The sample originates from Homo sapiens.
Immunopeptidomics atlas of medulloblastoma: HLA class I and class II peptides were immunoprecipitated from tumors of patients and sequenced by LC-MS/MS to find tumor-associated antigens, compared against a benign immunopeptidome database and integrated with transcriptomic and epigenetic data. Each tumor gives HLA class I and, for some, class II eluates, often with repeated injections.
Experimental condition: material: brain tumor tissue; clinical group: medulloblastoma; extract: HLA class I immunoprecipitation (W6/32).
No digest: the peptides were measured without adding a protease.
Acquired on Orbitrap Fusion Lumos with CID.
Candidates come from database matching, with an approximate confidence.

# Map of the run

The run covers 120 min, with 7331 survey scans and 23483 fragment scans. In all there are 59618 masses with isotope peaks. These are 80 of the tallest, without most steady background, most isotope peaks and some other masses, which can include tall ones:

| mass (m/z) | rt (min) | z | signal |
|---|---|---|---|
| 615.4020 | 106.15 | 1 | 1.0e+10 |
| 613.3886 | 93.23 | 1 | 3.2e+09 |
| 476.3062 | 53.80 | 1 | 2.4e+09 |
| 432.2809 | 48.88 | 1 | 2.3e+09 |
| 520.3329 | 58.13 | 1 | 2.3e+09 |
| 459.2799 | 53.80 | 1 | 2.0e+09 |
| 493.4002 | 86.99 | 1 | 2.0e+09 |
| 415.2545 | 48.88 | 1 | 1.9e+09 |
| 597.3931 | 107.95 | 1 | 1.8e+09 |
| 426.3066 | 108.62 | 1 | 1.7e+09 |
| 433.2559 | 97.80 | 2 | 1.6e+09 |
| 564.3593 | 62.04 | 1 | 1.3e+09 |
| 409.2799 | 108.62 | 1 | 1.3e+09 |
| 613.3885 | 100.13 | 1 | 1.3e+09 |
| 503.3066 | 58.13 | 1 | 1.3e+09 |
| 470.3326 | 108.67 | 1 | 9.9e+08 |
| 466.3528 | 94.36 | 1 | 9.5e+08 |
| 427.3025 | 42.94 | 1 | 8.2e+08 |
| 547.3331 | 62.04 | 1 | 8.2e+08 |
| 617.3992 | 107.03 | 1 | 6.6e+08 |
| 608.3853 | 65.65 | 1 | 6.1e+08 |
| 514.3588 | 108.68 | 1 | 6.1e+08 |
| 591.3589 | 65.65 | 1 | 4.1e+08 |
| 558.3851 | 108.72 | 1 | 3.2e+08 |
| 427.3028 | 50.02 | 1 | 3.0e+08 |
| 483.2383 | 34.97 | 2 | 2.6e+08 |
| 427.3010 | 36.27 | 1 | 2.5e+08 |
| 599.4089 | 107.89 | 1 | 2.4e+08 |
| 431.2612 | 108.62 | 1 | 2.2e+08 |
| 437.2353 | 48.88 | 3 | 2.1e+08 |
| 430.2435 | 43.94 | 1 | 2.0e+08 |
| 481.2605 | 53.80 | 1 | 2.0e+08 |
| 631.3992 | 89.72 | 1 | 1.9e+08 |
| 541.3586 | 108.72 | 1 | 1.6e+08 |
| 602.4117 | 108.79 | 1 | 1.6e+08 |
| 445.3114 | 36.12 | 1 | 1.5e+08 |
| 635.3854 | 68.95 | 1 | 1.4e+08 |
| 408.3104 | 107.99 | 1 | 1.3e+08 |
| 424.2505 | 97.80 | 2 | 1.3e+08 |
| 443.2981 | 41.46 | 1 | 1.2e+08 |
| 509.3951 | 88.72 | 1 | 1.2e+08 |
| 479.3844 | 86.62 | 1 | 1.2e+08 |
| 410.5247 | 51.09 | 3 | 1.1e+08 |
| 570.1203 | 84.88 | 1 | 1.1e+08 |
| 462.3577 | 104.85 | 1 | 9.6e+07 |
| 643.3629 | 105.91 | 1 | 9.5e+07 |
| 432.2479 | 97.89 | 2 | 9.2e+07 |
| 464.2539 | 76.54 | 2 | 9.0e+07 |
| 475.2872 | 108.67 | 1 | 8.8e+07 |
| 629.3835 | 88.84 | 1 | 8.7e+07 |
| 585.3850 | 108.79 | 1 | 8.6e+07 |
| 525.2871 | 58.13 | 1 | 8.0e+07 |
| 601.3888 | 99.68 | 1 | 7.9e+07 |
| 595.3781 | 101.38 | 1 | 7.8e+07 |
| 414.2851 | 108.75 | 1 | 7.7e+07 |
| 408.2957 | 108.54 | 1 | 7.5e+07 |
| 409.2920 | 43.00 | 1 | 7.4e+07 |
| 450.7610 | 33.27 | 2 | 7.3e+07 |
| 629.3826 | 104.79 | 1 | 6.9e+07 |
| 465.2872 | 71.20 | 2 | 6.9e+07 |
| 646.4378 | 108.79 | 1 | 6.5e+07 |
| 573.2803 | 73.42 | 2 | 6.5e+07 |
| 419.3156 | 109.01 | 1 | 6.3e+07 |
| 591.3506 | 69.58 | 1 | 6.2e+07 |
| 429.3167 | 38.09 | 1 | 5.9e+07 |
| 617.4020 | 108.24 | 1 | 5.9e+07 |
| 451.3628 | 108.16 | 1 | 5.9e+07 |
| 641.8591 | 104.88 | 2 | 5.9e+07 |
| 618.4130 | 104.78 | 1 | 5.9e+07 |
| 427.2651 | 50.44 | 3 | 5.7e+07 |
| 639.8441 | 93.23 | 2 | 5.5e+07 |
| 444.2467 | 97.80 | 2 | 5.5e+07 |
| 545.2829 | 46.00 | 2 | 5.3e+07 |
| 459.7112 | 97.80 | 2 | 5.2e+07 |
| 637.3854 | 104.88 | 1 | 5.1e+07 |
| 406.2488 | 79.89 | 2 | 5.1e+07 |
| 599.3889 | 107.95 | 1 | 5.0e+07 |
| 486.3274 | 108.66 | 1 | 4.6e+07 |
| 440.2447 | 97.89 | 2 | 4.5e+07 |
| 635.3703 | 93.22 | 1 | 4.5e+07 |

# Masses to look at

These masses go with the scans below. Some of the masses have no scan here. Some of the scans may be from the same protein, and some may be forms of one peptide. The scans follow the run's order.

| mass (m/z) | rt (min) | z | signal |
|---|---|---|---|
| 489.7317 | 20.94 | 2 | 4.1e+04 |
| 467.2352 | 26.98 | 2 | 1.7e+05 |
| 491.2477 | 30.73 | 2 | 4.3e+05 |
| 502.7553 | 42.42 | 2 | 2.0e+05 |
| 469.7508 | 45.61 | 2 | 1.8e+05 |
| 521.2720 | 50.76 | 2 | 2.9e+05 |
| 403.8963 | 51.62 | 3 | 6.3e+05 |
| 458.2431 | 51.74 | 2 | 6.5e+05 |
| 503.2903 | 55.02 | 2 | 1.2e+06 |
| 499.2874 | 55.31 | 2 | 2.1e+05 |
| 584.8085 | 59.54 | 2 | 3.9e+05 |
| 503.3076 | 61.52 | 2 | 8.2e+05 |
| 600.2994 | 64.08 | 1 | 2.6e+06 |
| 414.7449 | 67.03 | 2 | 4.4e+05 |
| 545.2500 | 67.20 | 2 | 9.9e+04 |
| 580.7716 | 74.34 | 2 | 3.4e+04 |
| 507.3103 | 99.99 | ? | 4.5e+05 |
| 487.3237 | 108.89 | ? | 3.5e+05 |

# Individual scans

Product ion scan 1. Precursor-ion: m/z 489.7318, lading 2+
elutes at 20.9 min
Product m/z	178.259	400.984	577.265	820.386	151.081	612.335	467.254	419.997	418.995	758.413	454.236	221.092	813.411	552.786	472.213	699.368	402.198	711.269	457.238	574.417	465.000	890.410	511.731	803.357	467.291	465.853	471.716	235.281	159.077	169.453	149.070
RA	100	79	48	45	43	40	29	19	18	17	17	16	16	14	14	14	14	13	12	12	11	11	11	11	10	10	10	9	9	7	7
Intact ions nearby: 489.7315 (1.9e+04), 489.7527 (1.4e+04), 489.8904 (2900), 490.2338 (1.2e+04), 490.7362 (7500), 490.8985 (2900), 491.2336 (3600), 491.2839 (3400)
Rank 1: SADKPLSNM[Oxidation]
Confidence in the match: almost certain, 99%
From: Poly [ADP-ribose] polymerase 1 (PARP1, P09874)
Peak labels:
  577.265 y5
  820.386 y7 +DK
  159.077 b2 +SA
  402.198 b4 +DK
  612.335 b6 +PL
  699.368 b7 +S
  813.411 b8 +N
  803.357 y7-NH3

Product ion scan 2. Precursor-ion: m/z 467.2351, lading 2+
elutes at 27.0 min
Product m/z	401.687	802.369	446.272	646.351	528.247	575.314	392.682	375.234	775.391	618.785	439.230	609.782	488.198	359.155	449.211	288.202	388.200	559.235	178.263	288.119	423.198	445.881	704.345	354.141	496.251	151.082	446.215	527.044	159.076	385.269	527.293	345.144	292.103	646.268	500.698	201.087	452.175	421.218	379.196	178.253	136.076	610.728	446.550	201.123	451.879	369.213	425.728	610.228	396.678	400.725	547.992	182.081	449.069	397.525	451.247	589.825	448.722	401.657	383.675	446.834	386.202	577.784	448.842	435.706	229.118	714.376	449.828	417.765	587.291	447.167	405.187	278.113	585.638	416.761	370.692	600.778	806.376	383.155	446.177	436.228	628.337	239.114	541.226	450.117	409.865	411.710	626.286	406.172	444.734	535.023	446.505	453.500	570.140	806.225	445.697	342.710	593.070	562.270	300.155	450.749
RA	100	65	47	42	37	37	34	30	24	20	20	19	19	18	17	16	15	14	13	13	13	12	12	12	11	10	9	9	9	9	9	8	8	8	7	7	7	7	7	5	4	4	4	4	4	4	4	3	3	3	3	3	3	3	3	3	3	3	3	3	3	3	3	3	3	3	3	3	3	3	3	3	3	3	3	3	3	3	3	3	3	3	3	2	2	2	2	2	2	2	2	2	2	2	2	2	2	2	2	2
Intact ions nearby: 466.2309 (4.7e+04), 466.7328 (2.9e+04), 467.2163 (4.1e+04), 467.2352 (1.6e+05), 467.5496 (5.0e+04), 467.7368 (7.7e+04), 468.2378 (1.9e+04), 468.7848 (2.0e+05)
Rank 1: SAEAEASRL
Confidence in the match: almost certain, 99%
From: Apolipoprotein L3 (APOL3, O95236)
Peak labels:
  288.202 y2 +RL
  375.234 y3 +S
  446.272 y4 +A
  575.314 y5 +E
  646.351 y6 +A
  775.391 y7 +E
  388.200 y7²⁺
  159.076 b2 +SA
  288.119 b3 +E
  359.155 b4 +A
  488.198 b5 +E
  559.235 b6 +A
  646.268 b7 +S
  802.369 b8 +R
  401.687 b8²⁺
  628.337 y6-H2O
  379.196 y7-H2O²⁺
  541.226 b6-H2O
  392.682 b8-H2O²⁺
  201.087 internal AE

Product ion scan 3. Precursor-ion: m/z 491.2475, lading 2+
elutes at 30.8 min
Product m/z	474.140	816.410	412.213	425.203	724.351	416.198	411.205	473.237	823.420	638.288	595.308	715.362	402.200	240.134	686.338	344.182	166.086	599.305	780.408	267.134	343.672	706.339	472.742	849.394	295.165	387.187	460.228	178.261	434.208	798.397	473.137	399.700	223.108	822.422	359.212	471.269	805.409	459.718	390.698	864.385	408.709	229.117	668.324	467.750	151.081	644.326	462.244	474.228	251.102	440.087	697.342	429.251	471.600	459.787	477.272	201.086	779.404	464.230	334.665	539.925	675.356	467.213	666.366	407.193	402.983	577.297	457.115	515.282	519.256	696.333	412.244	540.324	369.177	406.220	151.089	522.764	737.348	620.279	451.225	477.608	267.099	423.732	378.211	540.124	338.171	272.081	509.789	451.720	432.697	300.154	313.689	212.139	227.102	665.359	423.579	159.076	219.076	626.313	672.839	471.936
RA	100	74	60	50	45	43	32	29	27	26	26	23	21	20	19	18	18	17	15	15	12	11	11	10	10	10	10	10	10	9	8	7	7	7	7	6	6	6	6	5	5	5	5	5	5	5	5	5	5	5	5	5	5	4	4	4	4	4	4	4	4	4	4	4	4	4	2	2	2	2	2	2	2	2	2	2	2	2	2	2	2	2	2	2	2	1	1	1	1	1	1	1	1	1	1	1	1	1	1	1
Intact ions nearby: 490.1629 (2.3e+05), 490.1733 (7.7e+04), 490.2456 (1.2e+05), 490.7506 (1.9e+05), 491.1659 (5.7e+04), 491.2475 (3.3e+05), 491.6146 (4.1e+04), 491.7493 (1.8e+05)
Rank 1: GTVEKEATF
Confidence in the match: almost certain, 99%
From: Cold shock domain-containing protein E1 (CSDE1, O75534)
Peak labels:
  166.086 y1 +F
  267.134 y2 +T
  338.171 y3 +A
  467.213 y4 +E
  595.308 y5 +K
  724.351 y6 +E
  823.420 y7 +V
  412.213 y7²⁺
  159.076 b2 +GT
  387.187 b4 +VE
  515.282 b5 +K
  644.326 b6 +E
  715.362 b7 +A
  816.410 b8 +T
  408.709 b8²⁺
  577.297 y5-H2O
  706.339 y6-H2O
  805.409 y7-H2O
  240.134 b3-H2O
  369.177 b4-H2O
  626.313 b6-H2O
  798.397 b8-H2O
  399.700 b8-H2O²⁺

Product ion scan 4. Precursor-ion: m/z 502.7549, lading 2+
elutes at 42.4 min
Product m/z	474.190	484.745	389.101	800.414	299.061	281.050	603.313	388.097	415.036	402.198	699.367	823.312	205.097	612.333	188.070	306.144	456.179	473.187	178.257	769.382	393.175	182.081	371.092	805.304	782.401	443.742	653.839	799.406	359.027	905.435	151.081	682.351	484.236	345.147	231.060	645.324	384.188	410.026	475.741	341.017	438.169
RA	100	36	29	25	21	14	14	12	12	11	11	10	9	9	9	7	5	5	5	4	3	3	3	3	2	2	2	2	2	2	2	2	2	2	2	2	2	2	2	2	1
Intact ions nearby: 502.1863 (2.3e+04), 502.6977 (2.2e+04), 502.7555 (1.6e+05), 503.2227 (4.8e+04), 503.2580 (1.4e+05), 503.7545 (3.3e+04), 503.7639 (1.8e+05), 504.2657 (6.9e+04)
Rank 1: KSGEPLSTW
Confidence in the match: almost certain, 99%
From: Serine/threonine-protein kinase SIK1 (SIK1, P57059)
Peak labels:
  205.097 y1 +W
  306.144 y2 +T
  393.175 y3 +S
  603.313 y5 +PL
  402.198 b4
  612.333 b6 +PL
  699.367 b7 +S
  800.414 b8 +T
  384.188 b4-H2O
  782.401 b8-H2O

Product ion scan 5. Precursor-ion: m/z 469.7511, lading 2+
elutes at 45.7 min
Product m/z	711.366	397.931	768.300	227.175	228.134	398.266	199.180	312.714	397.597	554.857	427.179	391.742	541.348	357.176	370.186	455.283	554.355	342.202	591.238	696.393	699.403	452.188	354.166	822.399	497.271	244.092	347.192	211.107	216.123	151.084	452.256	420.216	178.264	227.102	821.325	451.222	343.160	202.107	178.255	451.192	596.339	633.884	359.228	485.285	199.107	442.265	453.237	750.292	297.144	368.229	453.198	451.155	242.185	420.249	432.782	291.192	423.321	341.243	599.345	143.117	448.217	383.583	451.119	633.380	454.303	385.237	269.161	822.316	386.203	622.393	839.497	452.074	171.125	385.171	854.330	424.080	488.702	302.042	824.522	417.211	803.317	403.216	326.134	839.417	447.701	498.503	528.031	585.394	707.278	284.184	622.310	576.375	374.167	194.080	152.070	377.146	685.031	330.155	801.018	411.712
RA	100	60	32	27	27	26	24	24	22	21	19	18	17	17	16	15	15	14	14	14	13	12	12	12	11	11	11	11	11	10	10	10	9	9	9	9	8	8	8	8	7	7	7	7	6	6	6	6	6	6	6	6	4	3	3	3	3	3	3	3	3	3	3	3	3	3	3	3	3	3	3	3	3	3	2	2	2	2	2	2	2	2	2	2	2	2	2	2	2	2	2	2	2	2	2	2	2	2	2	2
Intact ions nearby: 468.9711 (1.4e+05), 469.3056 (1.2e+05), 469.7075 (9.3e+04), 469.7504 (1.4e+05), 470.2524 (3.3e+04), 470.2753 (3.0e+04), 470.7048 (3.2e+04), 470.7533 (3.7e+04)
Rank 1: VQDVEVHL
Confidence in the match: almost certain, 98%
From: Copper chaperone for superoxide dismutase (CCS, O14618)
Peak labels:
  269.161 y2 +HL
  368.229 y3 +V
  497.271 y4 +E
  596.339 y5 +V
  711.366 y6 +D
  839.417 y7 +Q
  420.216 y7²⁺
  228.134 b2 +VQ
  343.160 b3 +D
  822.399 y7-NH3
  211.107 b2-NH3
  326.134 b3-NH3

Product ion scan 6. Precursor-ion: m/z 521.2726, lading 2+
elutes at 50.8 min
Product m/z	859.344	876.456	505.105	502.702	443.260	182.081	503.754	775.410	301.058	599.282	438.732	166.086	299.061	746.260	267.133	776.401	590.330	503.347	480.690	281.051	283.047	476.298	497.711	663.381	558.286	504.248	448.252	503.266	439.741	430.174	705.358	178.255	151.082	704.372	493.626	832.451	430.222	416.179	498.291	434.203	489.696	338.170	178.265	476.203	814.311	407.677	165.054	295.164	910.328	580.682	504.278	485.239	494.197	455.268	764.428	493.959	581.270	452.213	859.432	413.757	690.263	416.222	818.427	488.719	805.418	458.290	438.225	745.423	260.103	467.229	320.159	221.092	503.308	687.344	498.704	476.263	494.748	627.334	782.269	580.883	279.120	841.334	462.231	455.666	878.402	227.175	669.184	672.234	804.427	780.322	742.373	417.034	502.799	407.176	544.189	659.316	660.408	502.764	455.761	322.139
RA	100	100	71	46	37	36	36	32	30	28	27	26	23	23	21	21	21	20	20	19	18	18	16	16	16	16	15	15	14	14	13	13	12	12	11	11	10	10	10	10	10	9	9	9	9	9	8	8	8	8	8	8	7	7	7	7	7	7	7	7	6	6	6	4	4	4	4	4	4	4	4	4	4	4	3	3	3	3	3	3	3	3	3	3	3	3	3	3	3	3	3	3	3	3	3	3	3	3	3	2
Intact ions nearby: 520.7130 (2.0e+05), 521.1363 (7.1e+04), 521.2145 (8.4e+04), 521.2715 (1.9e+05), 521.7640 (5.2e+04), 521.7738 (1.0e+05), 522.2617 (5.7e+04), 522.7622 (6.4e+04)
Rank 1: KTNVFNATF
Confidence in the match: almost certain, 99%
From: Beclin-1 (BECN1, Q14457)
Peak labels:
  166.086 y1 +F
  267.133 y2 +T
  338.170 y3 +A
  452.213 y4 +N
  599.282 y5 +F
  443.260 b4
  590.330 b5 +F
  704.372 b6 +N
  775.410 b7 +A
  876.456 b8 +T
  438.732 b8²⁺
  320.159 y3-H2O
  434.203 y4-H2O
  581.270 y5-H2O
  687.344 b6-NH3
  859.432 b8-NH3
  430.222 b8-NH3²⁺
  462.231 internal TNVF

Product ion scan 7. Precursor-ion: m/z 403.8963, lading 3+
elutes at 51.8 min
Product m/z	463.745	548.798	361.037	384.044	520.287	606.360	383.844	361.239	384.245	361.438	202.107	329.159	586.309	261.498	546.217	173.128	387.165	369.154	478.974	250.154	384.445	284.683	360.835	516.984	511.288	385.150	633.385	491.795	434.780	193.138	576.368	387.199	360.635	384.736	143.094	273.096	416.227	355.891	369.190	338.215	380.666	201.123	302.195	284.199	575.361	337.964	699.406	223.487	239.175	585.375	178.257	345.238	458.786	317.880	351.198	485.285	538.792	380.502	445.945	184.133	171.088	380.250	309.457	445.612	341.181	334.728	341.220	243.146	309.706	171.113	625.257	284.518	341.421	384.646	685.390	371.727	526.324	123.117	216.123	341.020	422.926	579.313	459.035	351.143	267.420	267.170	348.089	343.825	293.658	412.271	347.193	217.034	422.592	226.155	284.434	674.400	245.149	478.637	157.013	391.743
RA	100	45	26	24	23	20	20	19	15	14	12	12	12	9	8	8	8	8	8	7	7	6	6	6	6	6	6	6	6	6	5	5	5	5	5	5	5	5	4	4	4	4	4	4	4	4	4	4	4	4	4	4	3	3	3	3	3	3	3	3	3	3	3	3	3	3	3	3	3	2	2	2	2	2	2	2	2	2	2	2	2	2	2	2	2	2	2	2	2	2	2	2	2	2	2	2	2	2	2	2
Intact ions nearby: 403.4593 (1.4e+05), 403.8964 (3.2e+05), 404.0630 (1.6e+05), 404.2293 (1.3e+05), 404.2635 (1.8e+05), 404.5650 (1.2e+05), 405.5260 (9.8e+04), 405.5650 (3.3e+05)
Rank 1: LGIPKDPRQW
Confidence in the match: highly likely, 90%
From: Protein C-ets-1 (ETS1, P14921)
Peak labels:
  586.309 y4
  293.658 y4²⁺
  463.745 y7²⁺ +PKD
  520.287 y8²⁺ +I
  347.193 y8³⁺
  548.798 y9²⁺ +G
  171.113 b2 +LG
  284.199 b3 +I
  511.288 y8-H2O²⁺
  606.360 b6-H2O
  341.181 internal PKD
  369.190 internal DPR

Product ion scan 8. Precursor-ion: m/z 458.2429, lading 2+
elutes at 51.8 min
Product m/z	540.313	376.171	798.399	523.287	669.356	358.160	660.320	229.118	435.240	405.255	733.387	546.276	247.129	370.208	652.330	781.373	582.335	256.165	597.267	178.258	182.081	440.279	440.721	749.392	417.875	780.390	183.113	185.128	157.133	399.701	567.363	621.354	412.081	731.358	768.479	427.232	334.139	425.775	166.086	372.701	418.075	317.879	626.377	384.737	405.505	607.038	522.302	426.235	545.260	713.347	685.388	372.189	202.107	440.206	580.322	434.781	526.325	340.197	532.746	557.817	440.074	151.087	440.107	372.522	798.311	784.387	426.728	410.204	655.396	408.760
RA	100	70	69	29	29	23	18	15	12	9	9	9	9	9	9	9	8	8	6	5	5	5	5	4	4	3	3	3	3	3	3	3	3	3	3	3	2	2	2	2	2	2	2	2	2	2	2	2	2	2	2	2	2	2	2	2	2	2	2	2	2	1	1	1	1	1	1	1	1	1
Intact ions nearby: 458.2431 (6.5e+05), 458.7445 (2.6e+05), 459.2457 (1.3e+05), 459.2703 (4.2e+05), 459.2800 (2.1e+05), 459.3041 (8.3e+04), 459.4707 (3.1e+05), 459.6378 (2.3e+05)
Rank 1: ALANGIEEV
Confidence in the match: almost certain, 99%
From: Apolipoprotein L3 (APOL3, O95236)
Peak labels:
  247.129 y2 +EV
  376.171 y3 +E
  546.276 y5 +GI
  660.320 y6 +N
  731.358 y7 +A
  185.128 b2 +AL
  256.165 b3 +A
  370.208 b4 +N
  427.232 b5 +G
  540.313 b6 +I
  669.356 b7 +E
  798.399 b8 +E
  229.118 y2-H2O
  358.160 y3-H2O
  713.347 y7-H2O
  410.204 b5-NH3
  522.302 b6-H2O
  523.287 b6-NH3
  652.330 b7-NH3
  780.390 b8-H2O
  781.373 b8-NH3
  157.133 a2

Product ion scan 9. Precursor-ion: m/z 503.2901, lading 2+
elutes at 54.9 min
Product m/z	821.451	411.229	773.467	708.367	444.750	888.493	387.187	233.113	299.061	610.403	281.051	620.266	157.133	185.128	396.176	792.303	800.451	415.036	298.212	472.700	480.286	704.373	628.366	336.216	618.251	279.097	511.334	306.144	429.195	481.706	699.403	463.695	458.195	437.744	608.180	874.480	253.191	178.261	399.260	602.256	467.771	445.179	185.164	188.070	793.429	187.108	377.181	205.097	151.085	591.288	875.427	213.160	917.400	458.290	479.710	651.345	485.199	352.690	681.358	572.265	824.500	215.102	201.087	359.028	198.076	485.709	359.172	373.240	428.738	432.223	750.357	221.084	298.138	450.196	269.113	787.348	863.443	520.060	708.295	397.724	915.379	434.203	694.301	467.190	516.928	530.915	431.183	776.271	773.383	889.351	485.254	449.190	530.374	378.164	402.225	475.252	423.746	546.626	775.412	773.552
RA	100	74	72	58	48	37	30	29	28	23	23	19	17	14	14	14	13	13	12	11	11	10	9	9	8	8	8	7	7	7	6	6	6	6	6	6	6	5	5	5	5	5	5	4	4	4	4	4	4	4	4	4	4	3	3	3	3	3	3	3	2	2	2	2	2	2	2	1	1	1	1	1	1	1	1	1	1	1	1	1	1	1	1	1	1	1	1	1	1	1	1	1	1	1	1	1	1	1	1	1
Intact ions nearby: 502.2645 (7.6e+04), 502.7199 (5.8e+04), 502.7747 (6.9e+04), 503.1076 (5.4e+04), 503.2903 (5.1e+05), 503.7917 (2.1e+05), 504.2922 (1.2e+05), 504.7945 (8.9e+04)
Rank 1: ALLGRVYDV
Confidence in the match: almost certain, 99%
From: Neuferricin (CYB5D2, Q8WUJ1)
Peak labels:
  233.113 y2 +DV
  396.176 y3 +Y
  651.345 y5 +RV
  708.367 y6 +G
  821.451 y7 +L
  411.229 y7²⁺
  467.771 y8²⁺ +L
  185.128 b2 +AL
  298.212 b3 +L
  511.334 b5 +GR
  610.403 b6 +V
  773.467 b7 +Y
  888.493 b8 +D
  444.750 b8²⁺
  215.102 y2-H2O
  378.164 y3-H2O
  402.225 y7-H2O²⁺
  157.133 a2
  279.097 internal YD

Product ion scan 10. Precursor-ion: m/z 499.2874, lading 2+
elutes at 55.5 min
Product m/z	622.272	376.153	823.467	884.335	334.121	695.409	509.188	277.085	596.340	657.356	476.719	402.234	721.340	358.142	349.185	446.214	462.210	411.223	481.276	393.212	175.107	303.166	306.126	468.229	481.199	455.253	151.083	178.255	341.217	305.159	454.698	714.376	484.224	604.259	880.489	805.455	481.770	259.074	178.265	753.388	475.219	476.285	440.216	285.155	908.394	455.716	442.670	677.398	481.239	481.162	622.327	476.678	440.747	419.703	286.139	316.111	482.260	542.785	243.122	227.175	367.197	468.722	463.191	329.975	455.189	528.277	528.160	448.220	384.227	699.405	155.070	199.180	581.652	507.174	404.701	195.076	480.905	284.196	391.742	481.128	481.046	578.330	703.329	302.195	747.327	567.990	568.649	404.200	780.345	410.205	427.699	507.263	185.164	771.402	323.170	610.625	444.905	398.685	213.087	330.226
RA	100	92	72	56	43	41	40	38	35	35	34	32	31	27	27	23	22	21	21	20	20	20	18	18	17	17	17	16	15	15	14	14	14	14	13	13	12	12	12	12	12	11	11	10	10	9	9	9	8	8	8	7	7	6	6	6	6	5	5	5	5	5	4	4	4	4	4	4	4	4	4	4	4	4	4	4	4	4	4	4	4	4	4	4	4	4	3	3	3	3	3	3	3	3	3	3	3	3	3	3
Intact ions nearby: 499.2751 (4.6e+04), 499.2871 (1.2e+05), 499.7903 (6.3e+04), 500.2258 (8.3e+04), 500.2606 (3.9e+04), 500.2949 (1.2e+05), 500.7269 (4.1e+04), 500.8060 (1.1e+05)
Rank 1: ILGGPGTVQGV
Confidence in the match: almost certain, 99%
From: Copper chaperone for superoxide dismutase (CCS, O14618)
Peak labels:
  175.107 y2 +GV
  303.166 y3 +Q
  402.234 y4 +V
  657.356 y7 +PGT
  714.376 y8 +G
  771.402 y9 +G
  227.175 b2 +IL
  284.196 b3 +G
  341.217 b4 +G
  596.340 b7 +PGT
  695.409 b8 +V
  823.467 b9 +Q
  880.489 b10 +G
  285.155 y3-H2O
  286.139 y3-NH3
  753.388 y9-H2O
  578.330 b7-H2O
  677.398 b8-H2O
  805.455 b9-H2O
  199.180 a2

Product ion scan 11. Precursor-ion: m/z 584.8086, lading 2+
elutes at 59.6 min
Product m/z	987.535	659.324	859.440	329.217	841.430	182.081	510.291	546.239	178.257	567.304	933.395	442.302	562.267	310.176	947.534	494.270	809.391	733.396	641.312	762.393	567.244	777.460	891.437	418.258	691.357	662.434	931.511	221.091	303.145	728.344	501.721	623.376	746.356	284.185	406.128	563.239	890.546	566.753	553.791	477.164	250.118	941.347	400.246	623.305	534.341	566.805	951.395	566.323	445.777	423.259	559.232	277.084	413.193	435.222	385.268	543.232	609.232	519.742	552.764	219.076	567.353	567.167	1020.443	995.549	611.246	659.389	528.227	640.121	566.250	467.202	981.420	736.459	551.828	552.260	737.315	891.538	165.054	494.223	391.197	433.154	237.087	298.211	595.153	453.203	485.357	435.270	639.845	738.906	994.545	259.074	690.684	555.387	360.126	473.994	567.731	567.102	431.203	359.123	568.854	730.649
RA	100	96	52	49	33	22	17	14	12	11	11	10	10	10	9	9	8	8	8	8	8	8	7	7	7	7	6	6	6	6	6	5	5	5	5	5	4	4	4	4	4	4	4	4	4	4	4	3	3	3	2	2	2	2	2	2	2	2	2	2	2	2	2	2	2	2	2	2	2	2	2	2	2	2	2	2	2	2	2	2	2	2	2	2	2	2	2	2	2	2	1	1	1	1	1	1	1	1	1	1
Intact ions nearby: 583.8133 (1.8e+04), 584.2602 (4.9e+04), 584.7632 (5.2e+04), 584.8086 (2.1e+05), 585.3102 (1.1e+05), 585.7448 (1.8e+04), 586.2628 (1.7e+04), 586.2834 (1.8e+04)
Rank 1: SSEELLSLKY
Confidence in the match: almost certain, 99%
From: Protein C-ets-1 (ETS1, P14921)
Peak labels:
  182.081 y1 +Y
  310.176 y2 +K
  423.259 y3 +L
  510.291 y4 +S
  623.376 y5 +L
  736.459 y6 +L
  994.545 y8 +EE
  433.154 b4
  546.239 b5 +L
  659.324 b6 +L
  746.356 b7 +S
  859.440 b8 +L
  987.535 b9 +K
  494.270 b9²⁺
  528.227 b5-H2O
  641.312 b6-H2O
  728.344 b7-H2O
  841.430 b8-H2O
  329.217 internal SLK
  442.302 internal LSLK
Likely interfering peptide: M[Oxidation]EEALFQHF [z=2] - b2 277.084, y2 303.145, b3 406.128, y3 431.203, b4 477.164, y5 691.357, b6 737.315, y6 762.393, y7 891.437

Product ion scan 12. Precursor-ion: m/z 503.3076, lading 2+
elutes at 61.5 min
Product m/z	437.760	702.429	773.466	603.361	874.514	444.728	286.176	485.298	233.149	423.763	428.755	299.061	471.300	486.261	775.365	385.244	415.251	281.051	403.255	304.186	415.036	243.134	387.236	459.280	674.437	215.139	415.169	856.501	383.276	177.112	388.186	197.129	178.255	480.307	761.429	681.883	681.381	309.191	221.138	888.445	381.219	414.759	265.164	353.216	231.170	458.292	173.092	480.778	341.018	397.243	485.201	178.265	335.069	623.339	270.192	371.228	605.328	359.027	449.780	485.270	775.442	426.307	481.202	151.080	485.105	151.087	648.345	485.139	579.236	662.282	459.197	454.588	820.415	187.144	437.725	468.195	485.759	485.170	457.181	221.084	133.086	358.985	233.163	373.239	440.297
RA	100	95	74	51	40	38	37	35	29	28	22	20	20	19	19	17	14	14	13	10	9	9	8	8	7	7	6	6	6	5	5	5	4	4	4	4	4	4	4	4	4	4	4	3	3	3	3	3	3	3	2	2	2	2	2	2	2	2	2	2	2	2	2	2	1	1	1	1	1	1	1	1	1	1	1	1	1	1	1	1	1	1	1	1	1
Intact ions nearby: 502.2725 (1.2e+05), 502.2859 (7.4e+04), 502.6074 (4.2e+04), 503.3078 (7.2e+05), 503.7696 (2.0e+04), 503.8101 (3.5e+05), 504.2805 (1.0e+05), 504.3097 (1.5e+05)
Rank 1: RLLGYVATL
Confidence in the match: almost certain, 99%
From: Cold shock domain-containing protein E1 (CSDE1, O75534)
Peak labels:
  233.149 y2 +TL
  304.186 y3 +A
  403.255 y4 +V
  623.339 y6 +GY
  270.192 b2 +RL
  383.276 b3 +L
  440.297 b4 +G
  603.361 b5 +Y
  702.429 b6 +V
  773.466 b7 +A
  387.236 b7²⁺
  874.514 b8 +T
  437.760 b8²⁺
  215.139 y2-H2O
  286.176 y3-H2O
  385.244 y4-H2O
  605.328 y6-H2O
  856.501 b8-H2O
  428.755 b8-H2O²⁺
  674.437 a6
  173.092 internal AT

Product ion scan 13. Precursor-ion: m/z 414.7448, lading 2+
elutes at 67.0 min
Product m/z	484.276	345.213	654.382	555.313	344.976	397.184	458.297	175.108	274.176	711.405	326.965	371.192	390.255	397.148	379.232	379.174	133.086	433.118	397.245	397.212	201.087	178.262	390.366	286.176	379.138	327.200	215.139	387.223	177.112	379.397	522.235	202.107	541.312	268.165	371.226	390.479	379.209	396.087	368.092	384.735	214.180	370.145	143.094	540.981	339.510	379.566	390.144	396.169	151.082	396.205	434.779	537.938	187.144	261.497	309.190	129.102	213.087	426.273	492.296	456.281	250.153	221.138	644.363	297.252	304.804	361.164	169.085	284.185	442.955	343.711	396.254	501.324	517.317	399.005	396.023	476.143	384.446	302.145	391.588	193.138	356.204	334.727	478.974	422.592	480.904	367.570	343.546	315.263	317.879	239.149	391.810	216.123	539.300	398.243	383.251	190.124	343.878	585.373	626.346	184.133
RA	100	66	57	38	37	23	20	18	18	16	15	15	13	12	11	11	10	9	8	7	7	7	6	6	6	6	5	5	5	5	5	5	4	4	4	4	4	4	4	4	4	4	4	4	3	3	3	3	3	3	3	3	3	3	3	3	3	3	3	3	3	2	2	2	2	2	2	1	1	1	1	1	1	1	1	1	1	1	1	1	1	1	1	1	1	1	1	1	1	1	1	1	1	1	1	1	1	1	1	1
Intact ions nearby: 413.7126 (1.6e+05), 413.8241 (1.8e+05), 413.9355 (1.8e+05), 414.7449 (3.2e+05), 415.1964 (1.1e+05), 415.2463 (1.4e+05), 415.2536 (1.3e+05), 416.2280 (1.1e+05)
Rank 1: ALADIAVGV
Confidence in the match: almost certain, 99%
From: Adenosine receptor A3 (ADORA3, P0DMS8)
Peak labels:
  175.108 y2 +GV
  274.176 y3 +V
  345.213 y4 +A
  458.297 y5 +I
  644.363 y7 +AD
  371.192 b4
  484.276 b5 +I
  555.313 b6 +A
  654.382 b7 +V
  711.405 b8 +G
  327.200 y4-H2O
  626.346 y7-H2O
  456.281 a5

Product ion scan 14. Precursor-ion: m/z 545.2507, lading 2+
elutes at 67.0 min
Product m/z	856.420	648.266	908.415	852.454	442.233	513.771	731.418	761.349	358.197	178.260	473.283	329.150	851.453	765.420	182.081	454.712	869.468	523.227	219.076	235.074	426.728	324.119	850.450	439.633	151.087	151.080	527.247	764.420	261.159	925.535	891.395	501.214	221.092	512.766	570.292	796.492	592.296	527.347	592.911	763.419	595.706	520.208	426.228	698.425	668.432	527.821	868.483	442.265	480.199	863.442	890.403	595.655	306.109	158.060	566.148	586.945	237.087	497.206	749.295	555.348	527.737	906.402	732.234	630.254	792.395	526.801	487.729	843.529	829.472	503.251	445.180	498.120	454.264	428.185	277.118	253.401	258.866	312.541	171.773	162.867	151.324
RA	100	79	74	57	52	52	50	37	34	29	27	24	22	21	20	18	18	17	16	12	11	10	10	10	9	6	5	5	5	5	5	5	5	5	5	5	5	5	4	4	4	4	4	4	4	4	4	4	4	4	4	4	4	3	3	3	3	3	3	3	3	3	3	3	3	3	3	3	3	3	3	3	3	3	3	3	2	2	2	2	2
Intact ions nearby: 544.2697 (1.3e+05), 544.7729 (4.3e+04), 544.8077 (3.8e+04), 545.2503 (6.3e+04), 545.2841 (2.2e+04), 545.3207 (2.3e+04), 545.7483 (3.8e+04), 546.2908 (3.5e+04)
Rank 1: VSDM[Oxidation]AQLFY
Confidence in the match: almost certain, 98%
From: Sterol 26-hydroxylase, mitochondrial (CYP27A1, Q02318)
Peak labels:
  182.081 y1 +Y
  329.150 y2 +F
  442.233 y3 +L
  570.292 y4 +Q
  520.208 b5
  648.266 b6 +Q
  761.349 b7 +L
  908.415 b8 +F
  630.254 b6-H2O
  890.403 b8-H2O
  891.395 b8-NH3
Likely interfering peptide: KAIELLQEF [z=2] - b4 442.265, b5 555.348, b6 668.432, b7 796.492, b8 925.535

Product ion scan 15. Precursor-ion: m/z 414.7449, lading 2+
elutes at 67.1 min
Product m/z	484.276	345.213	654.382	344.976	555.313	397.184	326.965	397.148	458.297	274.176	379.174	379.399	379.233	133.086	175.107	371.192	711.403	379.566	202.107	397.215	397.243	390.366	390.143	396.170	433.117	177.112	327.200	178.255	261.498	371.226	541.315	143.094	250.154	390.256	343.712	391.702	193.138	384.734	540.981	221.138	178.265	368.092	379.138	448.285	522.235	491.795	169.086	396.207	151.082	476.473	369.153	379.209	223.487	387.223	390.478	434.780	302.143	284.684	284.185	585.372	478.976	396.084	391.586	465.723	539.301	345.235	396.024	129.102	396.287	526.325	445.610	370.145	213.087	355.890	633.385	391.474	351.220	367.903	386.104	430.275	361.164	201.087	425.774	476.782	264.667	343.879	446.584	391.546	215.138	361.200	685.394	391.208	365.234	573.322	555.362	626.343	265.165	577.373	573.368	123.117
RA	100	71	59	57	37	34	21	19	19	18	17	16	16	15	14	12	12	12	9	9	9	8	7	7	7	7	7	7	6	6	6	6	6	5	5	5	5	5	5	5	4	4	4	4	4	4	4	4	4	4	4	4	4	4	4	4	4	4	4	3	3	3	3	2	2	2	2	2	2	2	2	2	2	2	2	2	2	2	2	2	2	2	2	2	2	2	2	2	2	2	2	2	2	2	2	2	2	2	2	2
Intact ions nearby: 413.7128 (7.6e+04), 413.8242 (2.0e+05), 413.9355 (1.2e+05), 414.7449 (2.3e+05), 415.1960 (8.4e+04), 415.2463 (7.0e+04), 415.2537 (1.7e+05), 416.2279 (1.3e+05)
The same precursor as scan 13 and at about the same time. The peaks in common include that scan's b5, b6, b7, b8, y2, y3, y4 and y5.
Rank 1: ALADIAVGV
Confidence in the match: almost certain, 99%
From: Adenosine receptor A3 (ADORA3, P0DMS8)
Peak labels:
  175.107 y2 +GV
  274.176 y3 +V
  345.213 y4 +A
  458.297 y5 +I
  573.322 y6 +D
  371.192 b4
  484.276 b5 +I
  555.313 b6 +A
  654.382 b7 +V
  711.403 b8 +G
  327.200 y4-H2O
  626.343 y7-H2O

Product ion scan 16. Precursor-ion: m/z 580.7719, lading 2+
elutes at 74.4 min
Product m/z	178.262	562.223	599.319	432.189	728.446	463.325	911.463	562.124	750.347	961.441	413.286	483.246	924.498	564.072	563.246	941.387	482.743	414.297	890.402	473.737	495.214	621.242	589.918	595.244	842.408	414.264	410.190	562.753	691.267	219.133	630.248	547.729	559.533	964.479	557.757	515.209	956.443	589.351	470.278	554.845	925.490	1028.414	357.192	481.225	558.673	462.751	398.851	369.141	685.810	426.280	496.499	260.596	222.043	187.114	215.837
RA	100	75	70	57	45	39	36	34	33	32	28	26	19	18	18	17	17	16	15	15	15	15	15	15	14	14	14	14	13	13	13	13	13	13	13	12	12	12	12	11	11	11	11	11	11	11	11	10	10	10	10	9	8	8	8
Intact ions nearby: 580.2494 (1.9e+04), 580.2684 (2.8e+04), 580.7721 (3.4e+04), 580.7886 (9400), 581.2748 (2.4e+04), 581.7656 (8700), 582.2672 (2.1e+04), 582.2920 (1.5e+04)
Rank 1: AVWIEDQNW
Confidence in the match: almost certain, 99%
From: Signal transducer and activator of transcription 2 (STAT2, P52630)
Peak labels:
  562.223 y4
  691.267 y5 +E
  357.192 b3 +AVW
  470.278 b4 +I
  599.319 b5 +E
  842.408 b7 +DQ
  956.443 b8 +N

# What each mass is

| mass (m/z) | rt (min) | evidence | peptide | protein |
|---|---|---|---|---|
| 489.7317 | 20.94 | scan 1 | SADKPLSNM[Oxidation] | PARP1 |
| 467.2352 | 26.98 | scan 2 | SAEAEASRL | APOL3 |
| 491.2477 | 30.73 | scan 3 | GTVEKEATF | CSDE1 |
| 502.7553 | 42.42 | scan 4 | KSGEPLSTW | SIK1 |
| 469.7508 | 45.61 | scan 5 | VQDVEVHL | CCS |
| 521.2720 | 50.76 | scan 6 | KTNVFNATF | BECN1 |
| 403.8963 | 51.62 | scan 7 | LGIPKDPRQW | ETS1 |
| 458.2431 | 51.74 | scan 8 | ALANGIEEV | APOL3 |
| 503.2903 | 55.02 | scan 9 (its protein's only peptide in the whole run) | ALLGRVYDV | CYB5D2 (rests on one peptide) |
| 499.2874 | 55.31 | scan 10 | ILGGPGTVQGV | CCS |
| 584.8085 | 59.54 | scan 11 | SSEELLSLKY | ETS1 |
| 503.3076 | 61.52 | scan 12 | RLLGYVATL | CSDE1 |
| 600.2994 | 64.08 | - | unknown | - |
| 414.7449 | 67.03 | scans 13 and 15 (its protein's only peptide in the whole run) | ALADIAVGV | ADORA3 (rests on one peptide) |
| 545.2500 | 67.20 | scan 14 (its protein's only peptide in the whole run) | VSDM[Oxidation]AQLFY | CYP27A1 (rests on one peptide) |
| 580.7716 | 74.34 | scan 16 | AVWIEDQNW | STAT2 |
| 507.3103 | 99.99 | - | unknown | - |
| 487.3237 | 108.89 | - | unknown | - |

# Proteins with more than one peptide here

- Scans 2 and 8: 2 peptides of Apolipoprotein L3 (APOL3, O95236). These scans cover residues 172-180 and 247-255 of its 402 residues.
- Scans 3 and 12: 2 peptides of Cold shock domain-containing protein E1 (CSDE1, O75534). These scans cover residues 430-438 and 518-526 of its 798 residues.
- Scans 5 and 10: 2 peptides of Copper chaperone for superoxide dismutase (CCS, O14618). These scans cover residues 39-46 and 92-102 of its 274 residues.
- Scans 7 and 11: 2 peptides of Protein C-ets-1 (ETS1, P14921). These scans cover residues 63-72 and 192-201 of its 441 residues.